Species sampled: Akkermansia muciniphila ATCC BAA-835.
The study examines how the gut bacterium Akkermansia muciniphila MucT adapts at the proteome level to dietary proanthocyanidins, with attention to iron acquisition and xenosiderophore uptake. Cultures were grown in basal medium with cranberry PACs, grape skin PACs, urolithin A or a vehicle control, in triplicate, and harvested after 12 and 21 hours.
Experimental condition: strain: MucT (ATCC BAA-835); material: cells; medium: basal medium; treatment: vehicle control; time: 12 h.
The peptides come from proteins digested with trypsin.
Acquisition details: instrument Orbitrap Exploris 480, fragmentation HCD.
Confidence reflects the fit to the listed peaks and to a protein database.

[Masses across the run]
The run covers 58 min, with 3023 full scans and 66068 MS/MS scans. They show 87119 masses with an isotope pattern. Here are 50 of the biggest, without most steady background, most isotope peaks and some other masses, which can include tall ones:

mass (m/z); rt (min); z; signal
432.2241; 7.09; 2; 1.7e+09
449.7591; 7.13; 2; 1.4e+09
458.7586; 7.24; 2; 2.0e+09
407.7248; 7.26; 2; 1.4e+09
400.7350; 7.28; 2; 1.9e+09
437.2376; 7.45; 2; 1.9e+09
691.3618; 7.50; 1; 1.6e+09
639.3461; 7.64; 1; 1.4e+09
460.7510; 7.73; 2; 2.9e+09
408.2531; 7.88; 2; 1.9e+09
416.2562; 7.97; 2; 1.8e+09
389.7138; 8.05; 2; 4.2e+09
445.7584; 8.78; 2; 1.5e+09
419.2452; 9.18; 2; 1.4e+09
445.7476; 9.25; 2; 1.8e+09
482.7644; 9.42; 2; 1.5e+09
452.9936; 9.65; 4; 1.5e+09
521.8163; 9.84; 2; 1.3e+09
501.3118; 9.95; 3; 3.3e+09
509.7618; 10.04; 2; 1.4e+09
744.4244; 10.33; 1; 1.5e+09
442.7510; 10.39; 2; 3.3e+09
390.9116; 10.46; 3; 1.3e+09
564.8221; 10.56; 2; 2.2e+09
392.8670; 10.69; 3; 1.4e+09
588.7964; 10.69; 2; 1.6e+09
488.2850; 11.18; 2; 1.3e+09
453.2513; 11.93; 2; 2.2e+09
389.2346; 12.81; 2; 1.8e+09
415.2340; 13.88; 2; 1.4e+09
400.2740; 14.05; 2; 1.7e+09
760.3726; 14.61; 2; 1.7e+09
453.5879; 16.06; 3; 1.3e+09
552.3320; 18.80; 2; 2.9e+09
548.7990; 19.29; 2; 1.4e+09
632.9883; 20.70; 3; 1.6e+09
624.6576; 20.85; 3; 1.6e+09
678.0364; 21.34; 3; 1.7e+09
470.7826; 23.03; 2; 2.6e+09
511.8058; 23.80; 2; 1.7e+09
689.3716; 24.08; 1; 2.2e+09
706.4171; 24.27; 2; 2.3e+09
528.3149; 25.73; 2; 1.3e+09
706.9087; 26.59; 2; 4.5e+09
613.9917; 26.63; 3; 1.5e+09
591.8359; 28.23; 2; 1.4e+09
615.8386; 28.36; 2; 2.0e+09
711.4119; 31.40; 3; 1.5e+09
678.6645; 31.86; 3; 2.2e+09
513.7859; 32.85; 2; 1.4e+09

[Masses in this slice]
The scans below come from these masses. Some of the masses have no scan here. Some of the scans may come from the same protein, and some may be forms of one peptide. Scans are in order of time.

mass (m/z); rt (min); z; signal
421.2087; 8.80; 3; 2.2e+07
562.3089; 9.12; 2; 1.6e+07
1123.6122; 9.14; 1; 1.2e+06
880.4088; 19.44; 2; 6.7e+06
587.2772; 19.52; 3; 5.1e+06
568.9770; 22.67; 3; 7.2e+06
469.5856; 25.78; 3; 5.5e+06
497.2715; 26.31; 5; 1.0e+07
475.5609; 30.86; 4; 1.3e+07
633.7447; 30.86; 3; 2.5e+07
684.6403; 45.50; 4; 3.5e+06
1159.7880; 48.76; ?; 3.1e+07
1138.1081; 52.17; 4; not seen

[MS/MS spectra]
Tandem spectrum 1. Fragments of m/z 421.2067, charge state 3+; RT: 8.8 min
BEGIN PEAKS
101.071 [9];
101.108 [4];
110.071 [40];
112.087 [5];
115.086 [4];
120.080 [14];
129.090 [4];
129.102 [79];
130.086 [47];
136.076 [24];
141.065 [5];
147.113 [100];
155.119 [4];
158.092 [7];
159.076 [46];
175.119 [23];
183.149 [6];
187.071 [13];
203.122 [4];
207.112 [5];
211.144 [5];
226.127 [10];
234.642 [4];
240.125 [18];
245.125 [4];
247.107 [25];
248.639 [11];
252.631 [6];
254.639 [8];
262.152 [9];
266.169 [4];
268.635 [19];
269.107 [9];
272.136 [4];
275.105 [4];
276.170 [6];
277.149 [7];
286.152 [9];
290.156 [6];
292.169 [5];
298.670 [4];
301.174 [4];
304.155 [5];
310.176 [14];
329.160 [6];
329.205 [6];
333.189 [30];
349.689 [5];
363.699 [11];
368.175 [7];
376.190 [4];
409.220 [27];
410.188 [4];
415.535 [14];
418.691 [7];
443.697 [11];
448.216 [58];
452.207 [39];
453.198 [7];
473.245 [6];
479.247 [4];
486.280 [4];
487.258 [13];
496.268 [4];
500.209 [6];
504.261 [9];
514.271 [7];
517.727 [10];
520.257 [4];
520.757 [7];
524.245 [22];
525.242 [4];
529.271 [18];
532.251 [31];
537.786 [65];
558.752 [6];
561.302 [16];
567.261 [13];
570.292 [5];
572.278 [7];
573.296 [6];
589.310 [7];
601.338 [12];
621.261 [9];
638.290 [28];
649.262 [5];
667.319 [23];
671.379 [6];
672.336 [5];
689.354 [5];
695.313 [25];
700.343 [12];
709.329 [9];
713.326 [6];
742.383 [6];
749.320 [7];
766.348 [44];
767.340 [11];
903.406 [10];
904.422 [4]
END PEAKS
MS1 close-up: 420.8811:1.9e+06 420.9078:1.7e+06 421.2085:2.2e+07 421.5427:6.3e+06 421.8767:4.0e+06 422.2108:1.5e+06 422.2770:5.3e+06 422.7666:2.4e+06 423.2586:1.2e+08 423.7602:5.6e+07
Marked peaks:
| m/z | ion |
|---|---|
| 175.119 | y1 +R |
| 262.152 | y2 +S |
| 409.220 | y3 +F |
| 524.245 | y4 +D |
| 638.290 | y5 +N |
| 709.329 | y6 +A |
| 766.348 | y7 +G |
| 903.406 | y8 +H |
| 452.207 | y8++ |
| 517.727 | y9++ +M |
| 567.261 | y10++ +V |
| 496.268 | b4 |
| 248.639 | b4++ |
| 277.149 | b5++ +G |
| 158.092 | y1-NH3 |
| 245.125 | y2-NH3 |
| 621.261 | y5-NH3 |
| 749.320 | y7-NH3 |
| 443.697 | y8-NH3++ |
| 558.752 | y10-NH3++ |
| 211.144 | b2-NH3 |
| 479.247 | b4-NH3 |
| 240.125 | b4-NH3++ |
| 268.635 | b5-NH3++ |
| 304.155 | b6-NH3++ |
| 418.691 | b8-NH3++ |
| 101.108 | a1 |
| 415.535 | p-NH3+++ |
| 368.175 | int VMH |
| 110.071 | imm H |
| 112.087 | imm R-NH3 |
| 120.080 | imm F |
Best match: KVMHGANDFSR
Estimated probability: 90%

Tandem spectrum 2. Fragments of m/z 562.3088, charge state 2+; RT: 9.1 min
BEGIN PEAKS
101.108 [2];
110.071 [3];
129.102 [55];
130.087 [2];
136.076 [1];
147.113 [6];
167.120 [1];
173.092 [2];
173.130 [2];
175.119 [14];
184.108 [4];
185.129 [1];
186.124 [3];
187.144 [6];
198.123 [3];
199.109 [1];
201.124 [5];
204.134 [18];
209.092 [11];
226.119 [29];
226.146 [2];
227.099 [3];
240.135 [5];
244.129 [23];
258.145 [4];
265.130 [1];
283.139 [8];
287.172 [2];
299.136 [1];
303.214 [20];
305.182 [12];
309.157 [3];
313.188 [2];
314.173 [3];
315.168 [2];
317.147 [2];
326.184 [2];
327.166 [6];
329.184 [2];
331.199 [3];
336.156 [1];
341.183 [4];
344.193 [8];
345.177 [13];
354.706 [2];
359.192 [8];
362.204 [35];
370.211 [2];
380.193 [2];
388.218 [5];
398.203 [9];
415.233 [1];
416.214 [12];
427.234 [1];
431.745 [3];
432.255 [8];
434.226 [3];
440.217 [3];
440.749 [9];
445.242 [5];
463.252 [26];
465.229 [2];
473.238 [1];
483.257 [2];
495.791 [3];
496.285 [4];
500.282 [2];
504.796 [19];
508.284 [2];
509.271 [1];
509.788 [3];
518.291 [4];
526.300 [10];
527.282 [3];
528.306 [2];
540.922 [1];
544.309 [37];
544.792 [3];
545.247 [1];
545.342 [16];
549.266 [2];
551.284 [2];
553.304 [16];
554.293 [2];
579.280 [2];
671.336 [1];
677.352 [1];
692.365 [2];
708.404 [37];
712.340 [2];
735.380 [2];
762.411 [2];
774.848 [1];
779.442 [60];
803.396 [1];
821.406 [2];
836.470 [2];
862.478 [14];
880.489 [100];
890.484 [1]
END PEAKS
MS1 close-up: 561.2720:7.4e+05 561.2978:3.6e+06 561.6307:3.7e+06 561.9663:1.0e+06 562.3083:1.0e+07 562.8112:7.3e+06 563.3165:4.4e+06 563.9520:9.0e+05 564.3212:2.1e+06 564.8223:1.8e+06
Marked peaks:
| m/z | ion |
|---|---|
| 175.119 | y1 +R |
| 303.214 | y2 +K |
| 432.255 | y3 +E |
| 545.342 | y4 +L |
| 708.404 | y5 +Y |
| 354.706 | y5++ |
| 779.442 | y6 +A |
| 880.489 | y7 +T |
| 440.749 | y7++ |
| 504.796 | y8++ +K |
| 244.129 | b2 +DK |
| 345.177 | b3 +T |
| 416.214 | b4 +A |
| 579.280 | b5 +Y |
| 692.365 | b6 +L |
| 821.406 | b7 +E |
| 415.233 | y3-NH3 |
| 762.411 | y6-NH3 |
| 862.478 | y7-H2O |
| 431.745 | y7-H2O++ |
| 495.791 | y8-H2O++ |
| 496.285 | y8-NH3++ |
| 226.119 | b2-H2O |
| 327.166 | b3-H2O |
| 398.203 | b4-H2O |
| 803.396 | b7-H2O |
| 388.218 | a4 |
| 551.284 | a5 |
| 553.304 | p-H2O++ |
| 173.092 | int TA |
| 240.135 | int EK-H2O |
| 258.145 | int EK |
| 336.156 | int TAY |
| 101.108 | imm K |
| 136.076 | imm Y |
Best match: DKTAYLEKR
Estimated probability: 99%

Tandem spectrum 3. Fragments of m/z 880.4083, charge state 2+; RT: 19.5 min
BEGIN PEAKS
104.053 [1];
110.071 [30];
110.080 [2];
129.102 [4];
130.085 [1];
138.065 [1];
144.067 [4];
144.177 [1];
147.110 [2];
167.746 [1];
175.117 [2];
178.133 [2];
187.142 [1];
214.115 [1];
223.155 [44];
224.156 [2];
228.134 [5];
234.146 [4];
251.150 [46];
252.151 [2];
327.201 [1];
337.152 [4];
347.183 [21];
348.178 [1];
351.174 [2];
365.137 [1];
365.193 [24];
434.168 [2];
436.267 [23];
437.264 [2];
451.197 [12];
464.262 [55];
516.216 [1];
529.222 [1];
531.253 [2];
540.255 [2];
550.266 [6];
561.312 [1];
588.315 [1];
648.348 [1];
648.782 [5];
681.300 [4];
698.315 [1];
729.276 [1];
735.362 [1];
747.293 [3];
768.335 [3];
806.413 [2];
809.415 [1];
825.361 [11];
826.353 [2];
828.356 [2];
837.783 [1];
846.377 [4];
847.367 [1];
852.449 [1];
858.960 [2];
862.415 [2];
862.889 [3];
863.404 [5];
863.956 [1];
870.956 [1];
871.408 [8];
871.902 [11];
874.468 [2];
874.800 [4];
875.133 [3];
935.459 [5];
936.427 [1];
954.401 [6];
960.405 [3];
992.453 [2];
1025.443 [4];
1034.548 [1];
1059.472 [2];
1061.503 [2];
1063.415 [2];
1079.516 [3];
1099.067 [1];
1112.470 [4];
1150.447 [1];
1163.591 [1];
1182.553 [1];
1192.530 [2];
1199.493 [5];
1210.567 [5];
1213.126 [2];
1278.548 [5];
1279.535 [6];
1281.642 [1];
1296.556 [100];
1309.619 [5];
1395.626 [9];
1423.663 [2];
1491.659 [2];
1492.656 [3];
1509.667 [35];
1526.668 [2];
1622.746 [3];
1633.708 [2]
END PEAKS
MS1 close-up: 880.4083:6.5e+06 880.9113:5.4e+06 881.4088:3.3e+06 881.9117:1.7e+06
Marked peaks:
| m/z | ion |
|---|---|
| 147.110 | y1 +K |
| 234.146 | y2 +S |
| 337.152 | y3 +C |
| 451.197 | y4 +N |
| 550.266 | y5 +V |
| 681.300 | y6 +M |
| 768.335 | y7 +S |
| 825.361 | y8 +G |
| 954.401 | y9 +E |
| 1025.443 | y10 +A |
| 1112.470 | y11 +S |
| 1199.493 | y12 +S |
| 1296.556 | y13 +P |
| 648.782 | y13++ |
| 1395.626 | y14 +V |
| 698.315 | y14++ |
| 1509.667 | y15 +N |
| 1622.746 | y16 +I |
| 251.150 | b2 +HI |
| 365.193 | b3 +N |
| 464.262 | b4 +V |
| 561.312 | b5 +P |
| 648.348 | b6 +S |
| 806.413 | b8 +SA |
| 935.459 | b9 +E |
| 1079.516 | b11 +GS |
| 540.255 | b11++ |
| 1210.567 | b12 +M |
| 1309.619 | b13 +V |
| 1423.663 | b14 +N |
| 1526.668 | b15 +C |
| 129.102 | y1-H2O |
| 130.085 | y1-NH3 |
| 434.168 | y4-NH3 |
| 1278.548 | y13-H2O |
| 1279.535 | y13-NH3 |
| 1491.659 | y15-H2O |
| 1492.656 | y15-NH3 |
| 347.183 | b3-H2O |
| 1061.503 | b11-H2O |
| 531.253 | b11-H2O++ |
| 1192.530 | b12-H2O |
| 223.155 | a2 |
| 436.267 | a4 |
| 1182.553 | a12 |
| 871.408 | p-H2O++ |
| 871.902 | p-NH3++ |
| 228.134 | int IN |
| 327.201 | int INV |
| 529.222 | int PSSAEG |
| 104.053 | imm M |
| 110.071 | imm H |
Best match: HINVPSSAEGSMVNCSK
Estimated probability: 99%

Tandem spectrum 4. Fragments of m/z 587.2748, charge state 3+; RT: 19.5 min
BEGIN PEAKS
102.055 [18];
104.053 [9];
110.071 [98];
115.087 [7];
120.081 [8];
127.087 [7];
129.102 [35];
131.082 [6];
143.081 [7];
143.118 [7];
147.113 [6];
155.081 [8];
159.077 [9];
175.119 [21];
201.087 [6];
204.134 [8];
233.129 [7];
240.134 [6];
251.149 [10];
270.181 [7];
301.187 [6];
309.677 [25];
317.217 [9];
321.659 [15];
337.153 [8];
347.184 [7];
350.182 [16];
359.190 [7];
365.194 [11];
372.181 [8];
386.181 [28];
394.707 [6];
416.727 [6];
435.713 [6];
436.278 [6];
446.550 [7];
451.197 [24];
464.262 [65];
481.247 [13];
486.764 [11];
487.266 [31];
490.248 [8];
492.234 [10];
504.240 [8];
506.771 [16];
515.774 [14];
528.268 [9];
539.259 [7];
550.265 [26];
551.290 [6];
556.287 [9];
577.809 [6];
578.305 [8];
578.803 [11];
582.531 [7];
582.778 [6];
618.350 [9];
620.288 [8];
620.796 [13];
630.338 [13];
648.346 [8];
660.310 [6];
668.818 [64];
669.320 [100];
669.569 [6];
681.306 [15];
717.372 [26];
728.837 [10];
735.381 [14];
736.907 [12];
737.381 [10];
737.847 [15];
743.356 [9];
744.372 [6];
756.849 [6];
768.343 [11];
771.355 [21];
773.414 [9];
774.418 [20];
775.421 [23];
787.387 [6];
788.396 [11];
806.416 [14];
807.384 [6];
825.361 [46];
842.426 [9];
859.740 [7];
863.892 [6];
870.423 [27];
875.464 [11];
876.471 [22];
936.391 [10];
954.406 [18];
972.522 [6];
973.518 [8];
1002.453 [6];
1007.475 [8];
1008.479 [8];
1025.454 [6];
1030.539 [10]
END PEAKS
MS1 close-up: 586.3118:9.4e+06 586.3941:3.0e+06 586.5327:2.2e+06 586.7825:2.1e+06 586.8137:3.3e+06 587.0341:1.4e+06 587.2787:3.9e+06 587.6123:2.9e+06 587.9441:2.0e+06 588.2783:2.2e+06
The same neutral mass as scan 3, in a different charge state and at about the same time. Recurring here: that scan's y1, y3, y4, y5, y6, y7, y8 and y9.
Marked peaks:
| m/z | ion |
|---|---|
| 147.113 | y1 +K |
| 337.153 | y3 +CS |
| 451.197 | y4 +N |
| 550.265 | y5 +V |
| 681.306 | y6 +M |
| 768.343 | y7 +S |
| 825.361 | y8 +G |
| 954.406 | y9 +E |
| 251.149 | b2 +HI |
| 365.194 | b3 +N |
| 464.262 | b4 +V |
| 648.346 | b6 +PS |
| 735.381 | b7 +S |
| 806.416 | b8 +A |
| 129.102 | y1-H2O |
| 936.391 | y9-H2O |
| 347.184 | b3-H2O |
| 630.338 | b6-H2O |
| 717.372 | b7-H2O |
| 359.190 | b7-H2O++ |
| 394.707 | b8-H2O++ |
| 102.055 | imm E |
| 104.053 | imm M |
| 110.071 | imm H |
Best match: HINVPSSAEGSMVNCSK
Estimated probability: 99%
Likely co-fragmented peptide: RFSHNEVHPYDEVDWTRR, 4+, precursor 586.53. Ions: y1 175.119, b4 528.268, y4 618.350, b6 771.355, b7 870.423, b8 1007.475

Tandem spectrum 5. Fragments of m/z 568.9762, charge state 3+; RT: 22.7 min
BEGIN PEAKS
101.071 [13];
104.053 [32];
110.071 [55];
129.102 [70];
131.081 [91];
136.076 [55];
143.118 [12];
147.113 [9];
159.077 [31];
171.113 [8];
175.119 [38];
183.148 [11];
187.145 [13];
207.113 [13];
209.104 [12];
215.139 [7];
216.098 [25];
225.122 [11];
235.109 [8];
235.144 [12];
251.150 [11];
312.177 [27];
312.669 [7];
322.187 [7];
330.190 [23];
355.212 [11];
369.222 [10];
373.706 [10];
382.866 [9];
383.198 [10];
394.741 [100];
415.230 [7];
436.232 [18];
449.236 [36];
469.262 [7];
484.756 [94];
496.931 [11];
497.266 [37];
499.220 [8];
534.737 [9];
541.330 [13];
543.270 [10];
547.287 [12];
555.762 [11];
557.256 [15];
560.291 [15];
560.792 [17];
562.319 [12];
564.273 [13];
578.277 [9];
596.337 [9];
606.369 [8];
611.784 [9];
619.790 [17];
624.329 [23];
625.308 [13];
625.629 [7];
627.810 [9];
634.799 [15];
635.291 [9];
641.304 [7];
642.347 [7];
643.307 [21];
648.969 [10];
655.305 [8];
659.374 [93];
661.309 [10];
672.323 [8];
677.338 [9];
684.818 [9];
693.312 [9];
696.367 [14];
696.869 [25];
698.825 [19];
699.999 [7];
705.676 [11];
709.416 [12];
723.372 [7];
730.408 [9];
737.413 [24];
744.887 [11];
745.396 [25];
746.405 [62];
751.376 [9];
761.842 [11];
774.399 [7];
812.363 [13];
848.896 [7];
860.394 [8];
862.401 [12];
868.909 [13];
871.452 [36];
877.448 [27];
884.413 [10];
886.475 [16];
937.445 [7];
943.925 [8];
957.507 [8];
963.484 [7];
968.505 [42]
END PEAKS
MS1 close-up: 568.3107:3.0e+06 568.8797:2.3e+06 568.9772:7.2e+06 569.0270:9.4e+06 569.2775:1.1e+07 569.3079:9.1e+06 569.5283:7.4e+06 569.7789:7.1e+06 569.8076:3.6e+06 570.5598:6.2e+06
Marked peaks:
| m/z | ion |
|---|---|
| 147.113 | y1 +K |
| 661.309 | y6 |
| 774.399 | y7 +L |
| 871.452 | y8 +P |
| 436.232 | y8++ |
| 968.505 | y9 +P |
| 484.756 | y9++ |
| 624.329 | b5 |
| 312.669 | b5++ |
| 737.413 | b6 +I |
| 129.102 | y1-H2O |
| 643.307 | y6-H2O |
| 469.262 | b4-H2O |
| 596.337 | a5 |
| 709.416 | a6 |
| 101.071 | imm Q |
| 104.053 | imm M |
| 110.071 | imm H |
Best match: MNKLHIPPLDEQAAK
Estimated probability: 99%
Likely co-fragmented peptide: SAGLAHLTHYCNQMSPLHHR, 4+, precursor 569.03. Ions: b2 159.077, y1 175.119, b3 216.098, y2 312.177, y3 449.236, y4 562.319, y5 659.374, y6 746.405, y7 877.448

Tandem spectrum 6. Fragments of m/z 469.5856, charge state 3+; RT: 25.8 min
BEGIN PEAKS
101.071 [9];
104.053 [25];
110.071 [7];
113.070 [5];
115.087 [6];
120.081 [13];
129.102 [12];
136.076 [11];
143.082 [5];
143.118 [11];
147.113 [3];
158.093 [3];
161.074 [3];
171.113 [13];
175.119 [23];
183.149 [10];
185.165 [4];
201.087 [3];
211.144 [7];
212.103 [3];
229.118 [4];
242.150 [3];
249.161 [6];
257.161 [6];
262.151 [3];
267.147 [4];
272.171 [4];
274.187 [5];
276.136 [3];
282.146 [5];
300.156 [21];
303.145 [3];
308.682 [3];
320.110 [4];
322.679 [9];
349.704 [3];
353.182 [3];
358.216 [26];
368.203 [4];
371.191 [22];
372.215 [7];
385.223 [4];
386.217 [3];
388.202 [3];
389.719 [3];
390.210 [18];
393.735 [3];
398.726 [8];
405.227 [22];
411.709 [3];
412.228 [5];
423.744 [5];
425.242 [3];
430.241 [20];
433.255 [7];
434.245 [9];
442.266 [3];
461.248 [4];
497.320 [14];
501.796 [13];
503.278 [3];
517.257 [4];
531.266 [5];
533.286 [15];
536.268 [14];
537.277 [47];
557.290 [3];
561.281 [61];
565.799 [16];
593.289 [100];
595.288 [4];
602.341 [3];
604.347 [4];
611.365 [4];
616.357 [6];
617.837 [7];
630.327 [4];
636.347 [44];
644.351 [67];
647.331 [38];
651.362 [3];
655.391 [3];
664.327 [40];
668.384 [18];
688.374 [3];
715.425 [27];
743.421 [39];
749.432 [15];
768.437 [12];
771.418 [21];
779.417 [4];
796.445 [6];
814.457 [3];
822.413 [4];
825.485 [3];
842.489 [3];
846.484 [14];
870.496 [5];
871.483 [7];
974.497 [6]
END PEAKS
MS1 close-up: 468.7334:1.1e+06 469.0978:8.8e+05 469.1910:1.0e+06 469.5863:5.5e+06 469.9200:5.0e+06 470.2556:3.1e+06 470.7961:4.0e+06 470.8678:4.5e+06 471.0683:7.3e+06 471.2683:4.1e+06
Marked peaks:
| m/z | ion |
|---|---|
| 175.119 | y1 +R |
| 274.187 | y2 +V |
| 405.227 | y3 +M |
| 536.268 | y4 +M |
| 593.289 | y5 +G |
| 664.327 | y6 +A |
| 974.497 | y9 +PNV |
| 565.799 | y10++ +R |
| 647.331 | y11++ +Y |
| 433.255 | b3 +LYR |
| 644.351 | b5 +PN |
| 322.679 | b5++ |
| 743.421 | b6 +V |
| 372.215 | b6++ |
| 814.457 | b7 +A |
| 871.483 | b8 +G |
| 158.093 | y1-NH3 |
| 257.161 | y2-NH3 |
| 388.202 | y3-NH3 |
| 557.290 | y10-NH3++ |
| 796.445 | b7-H2O |
| 398.726 | b7-H2O++ |
| 249.161 | a2 |
| 616.357 | a5 |
| 715.425 | a6 |
| 143.118 | int VA-CO |
| 171.113 | int VA |
| 212.103 | int PN |
| 320.110 | int GMM |
| 368.203 | int RPN |
| 531.266 | int YRPN |
| 104.053 | imm M |
| 136.076 | imm Y |
Best match: LYRPNVAGMMVR
Estimated probability: 99%
Likely co-fragmented peptide: RATTMPLVFQSR, 3+, precursor 469.59. Ions: y2 262.151, y3 390.210, b4 430.241, y4 537.277, b5 561.281, y5 636.347, y6 749.432, b7 771.418, y7 846.484

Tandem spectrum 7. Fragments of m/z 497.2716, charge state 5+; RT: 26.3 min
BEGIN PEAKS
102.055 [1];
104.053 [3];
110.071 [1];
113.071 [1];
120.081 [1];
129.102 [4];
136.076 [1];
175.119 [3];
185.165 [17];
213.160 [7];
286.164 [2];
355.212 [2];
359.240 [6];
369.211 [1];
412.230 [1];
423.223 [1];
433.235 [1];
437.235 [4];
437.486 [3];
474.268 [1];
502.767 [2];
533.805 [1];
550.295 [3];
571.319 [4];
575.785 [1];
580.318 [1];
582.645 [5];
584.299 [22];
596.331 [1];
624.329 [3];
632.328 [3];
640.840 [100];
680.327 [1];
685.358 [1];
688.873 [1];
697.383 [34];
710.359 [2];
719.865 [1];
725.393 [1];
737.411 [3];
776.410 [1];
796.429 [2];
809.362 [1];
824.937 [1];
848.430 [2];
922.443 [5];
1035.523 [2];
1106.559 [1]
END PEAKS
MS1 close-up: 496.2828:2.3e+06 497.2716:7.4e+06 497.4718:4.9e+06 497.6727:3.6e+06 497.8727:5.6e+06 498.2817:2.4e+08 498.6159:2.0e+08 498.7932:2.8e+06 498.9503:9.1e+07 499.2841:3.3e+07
Compared with scan 5, the neutral mass is about 777.41 Da heavier. The peaks in common include that scan's b5 and b6. Moved by the same mass, divided by the ion's charge: that scan's y8++ to 824.937 (y15++ here).
Marked peaks:
| m/z | ion |
|---|---|
| 412.230 | y3 +HQK |
| 725.393 | y6 +ALE |
| 796.429 | y7 +A |
| 533.805 | y10++ +AAK |
| 719.865 | y13++ +DEQ |
| 776.410 | y14++ +L |
| 824.937 | y15++ +P |
| 550.295 | y15+++ |
| 582.645 | y16+++ +P |
| 624.329 | b5 |
| 737.411 | b6 +I |
| 369.211 | b6++ |
| 580.318 | b10++ |
| 129.102 | y1-H2O |
| 571.319 | b10-H2O++ |
| 596.331 | a5 |
| 102.055 | imm E |
| 104.053 | imm M |
| 110.071 | imm H |
Best match: MNKLHIPPLDEQAAKAALEHQK
Estimated probability: 90%

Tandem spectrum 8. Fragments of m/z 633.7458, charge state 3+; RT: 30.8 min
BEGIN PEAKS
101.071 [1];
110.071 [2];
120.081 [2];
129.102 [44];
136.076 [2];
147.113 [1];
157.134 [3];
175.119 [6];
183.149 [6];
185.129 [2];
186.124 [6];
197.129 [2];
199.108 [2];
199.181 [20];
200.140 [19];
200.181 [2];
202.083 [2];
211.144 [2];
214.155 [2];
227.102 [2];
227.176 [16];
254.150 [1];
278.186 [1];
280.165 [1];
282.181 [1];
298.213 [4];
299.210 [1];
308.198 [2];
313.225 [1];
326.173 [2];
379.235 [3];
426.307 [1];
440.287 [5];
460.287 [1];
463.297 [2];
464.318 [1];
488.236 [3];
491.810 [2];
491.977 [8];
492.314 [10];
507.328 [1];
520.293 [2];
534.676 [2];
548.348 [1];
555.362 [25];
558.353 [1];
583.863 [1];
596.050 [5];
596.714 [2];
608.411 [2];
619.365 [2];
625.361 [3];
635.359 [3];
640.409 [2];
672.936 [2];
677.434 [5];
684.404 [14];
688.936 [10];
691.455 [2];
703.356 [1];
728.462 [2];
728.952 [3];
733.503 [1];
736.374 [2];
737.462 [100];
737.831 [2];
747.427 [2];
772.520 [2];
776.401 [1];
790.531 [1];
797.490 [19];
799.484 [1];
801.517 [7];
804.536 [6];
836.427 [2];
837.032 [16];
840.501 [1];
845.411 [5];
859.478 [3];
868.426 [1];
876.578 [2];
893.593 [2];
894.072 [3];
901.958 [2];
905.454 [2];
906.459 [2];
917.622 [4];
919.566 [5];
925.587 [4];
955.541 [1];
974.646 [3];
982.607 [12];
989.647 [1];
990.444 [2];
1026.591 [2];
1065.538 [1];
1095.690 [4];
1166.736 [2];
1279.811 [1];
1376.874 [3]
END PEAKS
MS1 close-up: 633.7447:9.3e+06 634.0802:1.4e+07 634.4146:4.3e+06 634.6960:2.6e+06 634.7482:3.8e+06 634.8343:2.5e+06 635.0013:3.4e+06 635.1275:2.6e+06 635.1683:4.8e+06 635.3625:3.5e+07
Marked peaks:
| m/z | ion |
|---|---|
| 175.119 | y1 +R |
| 555.362 | y5 |
| 278.186 | y5++ |
| 684.404 | y6 +E |
| 797.490 | y7 +L |
| 925.587 | y8 +K |
| 463.297 | y8++ |
| 982.607 | y9 +G |
| 491.810 | y9++ |
| 1095.690 | y10 +L |
| 548.348 | y10++ |
| 1166.736 | y11 +A |
| 583.863 | y11++ |
| 1279.811 | y12 +L |
| 640.409 | y12++ |
| 1376.874 | y13 +P |
| 688.936 | y13++ |
| 737.462 | y14++ +P |
| 801.517 | y15++ +K |
| 534.676 | y15+++ |
| 837.032 | y16++ +A |
| 558.353 | y16+++ |
| 596.050 | y17+++ +L |
| 227.176 | b2 +IL |
| 298.213 | b3 +A |
| 426.307 | b4 +K |
| 733.503 | b7 +PPL |
| 804.536 | b8 +A |
| 917.622 | b9 +L |
| 974.646 | b10 +G |
| 608.411 | b12++ +KL |
| 672.936 | b13++ +E |
| 728.462 | y14-H2O++ |
| 728.952 | y14-NH3++ |
| 199.181 | a2 |
| 157.134 | int LA-CO |
| 183.149 | int PL-CO |
| 185.129 | int LA |
| 186.124 | int GK |
| 197.129 | int PV |
| 199.108 | int EP-CO |
| 200.140 | int AK |
| 211.144 | int PL |
| 227.102 | int EP |
| 282.181 | int PLA |
| 299.210 | int LGK |
| 308.198 | int PPL |
| 313.225 | int LAK |
| 326.173 | int EPV |
| 379.235 | int PPLA |
Best match: ILAKPPLALGKLEPVAIR
Estimated probability: 99%

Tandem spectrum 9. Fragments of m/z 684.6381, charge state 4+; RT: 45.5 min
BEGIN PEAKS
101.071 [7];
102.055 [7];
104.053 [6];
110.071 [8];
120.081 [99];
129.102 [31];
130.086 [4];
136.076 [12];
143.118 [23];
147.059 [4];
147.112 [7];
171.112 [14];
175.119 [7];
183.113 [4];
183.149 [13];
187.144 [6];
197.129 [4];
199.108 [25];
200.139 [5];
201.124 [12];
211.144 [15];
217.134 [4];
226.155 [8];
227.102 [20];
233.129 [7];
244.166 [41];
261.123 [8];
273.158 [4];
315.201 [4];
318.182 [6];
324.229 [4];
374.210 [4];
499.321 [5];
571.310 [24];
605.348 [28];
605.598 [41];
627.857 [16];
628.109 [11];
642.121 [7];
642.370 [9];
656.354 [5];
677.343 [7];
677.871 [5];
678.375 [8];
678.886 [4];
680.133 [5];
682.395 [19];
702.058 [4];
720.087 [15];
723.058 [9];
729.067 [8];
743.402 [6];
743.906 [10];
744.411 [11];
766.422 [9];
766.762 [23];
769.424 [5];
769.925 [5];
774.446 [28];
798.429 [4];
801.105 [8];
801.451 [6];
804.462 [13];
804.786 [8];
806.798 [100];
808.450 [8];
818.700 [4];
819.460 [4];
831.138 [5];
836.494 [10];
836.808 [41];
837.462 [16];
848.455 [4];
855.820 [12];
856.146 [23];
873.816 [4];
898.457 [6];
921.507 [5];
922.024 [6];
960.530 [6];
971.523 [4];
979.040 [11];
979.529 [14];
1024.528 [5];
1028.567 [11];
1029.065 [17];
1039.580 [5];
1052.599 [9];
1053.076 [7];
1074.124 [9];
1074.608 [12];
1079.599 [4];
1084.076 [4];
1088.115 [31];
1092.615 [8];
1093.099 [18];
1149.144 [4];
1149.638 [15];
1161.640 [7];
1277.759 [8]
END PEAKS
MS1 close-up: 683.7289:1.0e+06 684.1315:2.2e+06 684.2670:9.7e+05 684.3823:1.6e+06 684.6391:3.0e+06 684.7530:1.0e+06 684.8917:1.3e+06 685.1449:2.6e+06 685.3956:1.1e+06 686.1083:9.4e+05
Marked peaks:
| m/z | ion |
|---|---|
| 147.112 | y1 +K |
| 244.166 | y2 +P |
| 315.201 | y3 +A |
| 499.321 | y5 +LA |
| 571.310 | y10++ |
| 677.343 | y12++ +PD |
| 682.395 | y18+++ |
| 720.087 | y19+++ +L |
| 774.446 | y20+++ +Y |
| 806.798 | y21+++ +P |
| 605.348 | y21++++ |
| 855.820 | y22+++ +F |
| 171.112 | b2 +GL |
| 318.182 | b3 +F |
| 129.102 | y1-H2O |
| 130.086 | y1-NH3 |
| 226.155 | y2-H2O |
| 1052.599 | b18-H2O++ |
| 1053.076 | b18-NH3++ |
| 143.118 | a2 |
| 680.133 | p-H2O++++ |
| 324.229 | int LLP |
| 374.210 | int PYL |
| 110.071 | imm H |
| 120.081 | imm F |
| 136.076 | imm Y |
| 605.598 | y21++++ iso1 |
Best match: GLFPYLPVRLLLPDHFRSDLAAPK
Estimated probability: 90%

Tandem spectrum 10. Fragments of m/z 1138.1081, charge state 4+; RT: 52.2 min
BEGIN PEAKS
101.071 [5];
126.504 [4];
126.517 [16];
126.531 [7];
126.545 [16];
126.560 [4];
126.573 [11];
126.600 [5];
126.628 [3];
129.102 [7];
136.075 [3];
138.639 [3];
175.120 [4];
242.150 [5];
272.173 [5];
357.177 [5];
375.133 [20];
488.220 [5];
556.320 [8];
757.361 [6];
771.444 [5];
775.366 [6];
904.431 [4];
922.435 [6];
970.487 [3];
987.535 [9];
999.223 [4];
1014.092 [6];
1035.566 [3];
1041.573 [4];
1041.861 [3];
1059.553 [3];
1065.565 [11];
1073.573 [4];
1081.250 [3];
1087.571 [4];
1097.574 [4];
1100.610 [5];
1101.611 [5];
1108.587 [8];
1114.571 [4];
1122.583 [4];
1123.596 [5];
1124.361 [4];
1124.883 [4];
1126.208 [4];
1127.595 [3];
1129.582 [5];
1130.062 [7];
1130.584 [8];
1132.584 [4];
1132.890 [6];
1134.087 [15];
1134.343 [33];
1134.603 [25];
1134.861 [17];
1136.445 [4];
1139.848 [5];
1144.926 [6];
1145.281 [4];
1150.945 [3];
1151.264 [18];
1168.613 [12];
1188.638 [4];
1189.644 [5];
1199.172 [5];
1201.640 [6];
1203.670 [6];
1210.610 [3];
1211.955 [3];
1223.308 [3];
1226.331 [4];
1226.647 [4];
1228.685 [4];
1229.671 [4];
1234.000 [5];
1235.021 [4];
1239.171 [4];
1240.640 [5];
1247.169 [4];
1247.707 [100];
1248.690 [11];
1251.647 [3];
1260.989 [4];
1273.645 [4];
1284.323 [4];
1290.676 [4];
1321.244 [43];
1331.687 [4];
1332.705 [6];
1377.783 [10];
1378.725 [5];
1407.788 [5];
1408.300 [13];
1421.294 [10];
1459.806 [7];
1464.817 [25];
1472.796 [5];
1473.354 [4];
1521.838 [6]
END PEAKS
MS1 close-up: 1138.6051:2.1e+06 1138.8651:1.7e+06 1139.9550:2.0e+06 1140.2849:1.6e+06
Marked peaks: no ion series assigned
Best match: unassigned

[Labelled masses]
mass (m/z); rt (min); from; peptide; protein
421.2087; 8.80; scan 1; KVMHGANDFSR; cobT
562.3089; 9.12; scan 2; DKTAYLEKR; Hydrolase of the alpha/beta superfamily (B2UNV0)
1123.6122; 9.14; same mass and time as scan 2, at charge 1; DKTAYLEKR; Hydrolase of the alpha/beta superfamily (B2UNV0)
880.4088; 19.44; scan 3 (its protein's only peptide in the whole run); HINVPSSAEGSMVNCSK; HEAT repeat domain-containing protein (A0AAP8NM00) (rests on one peptide)
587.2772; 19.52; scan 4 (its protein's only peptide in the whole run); HINVPSSAEGSMVNCSK; HEAT repeat domain-containing protein (A0AAP8NM00) (rests on one peptide)
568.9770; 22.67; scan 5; MNKLHIPPLDEQAAK; cobT
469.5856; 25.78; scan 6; LYRPNVAGMMVR; NUDIX hydrolase (B2UP60)
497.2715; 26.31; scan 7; MNKLHIPPLDEQAAKAALEHQK; cobT
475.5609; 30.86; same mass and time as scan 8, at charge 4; ILAKPPLALGKLEPVAIR; cobT
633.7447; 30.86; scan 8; ILAKPPLALGKLEPVAIR; cobT
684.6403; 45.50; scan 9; GLFPYLPVRLLLPDHFRSDLAAPK; Hydrolase of the alpha/beta superfamily (B2UNV0)
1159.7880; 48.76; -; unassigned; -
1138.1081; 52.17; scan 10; unassigned; -

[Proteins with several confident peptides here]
- Scans 1, 5, 7 and 8: 4 peptides of Nicotinate-nucleotide--dimethylbenzimidazole phosphoribosyltransferase (cobT, B2UM55). These scans cover residues 1-40 and 125-135 of its 346 residues.
- Scans 2 and 9: 2 peptides of Hydrolase of the alpha/beta superfamily (Amuc_0482, B2UNV0). These scans cover residues 45-53 and 188-211 of its 272 residues.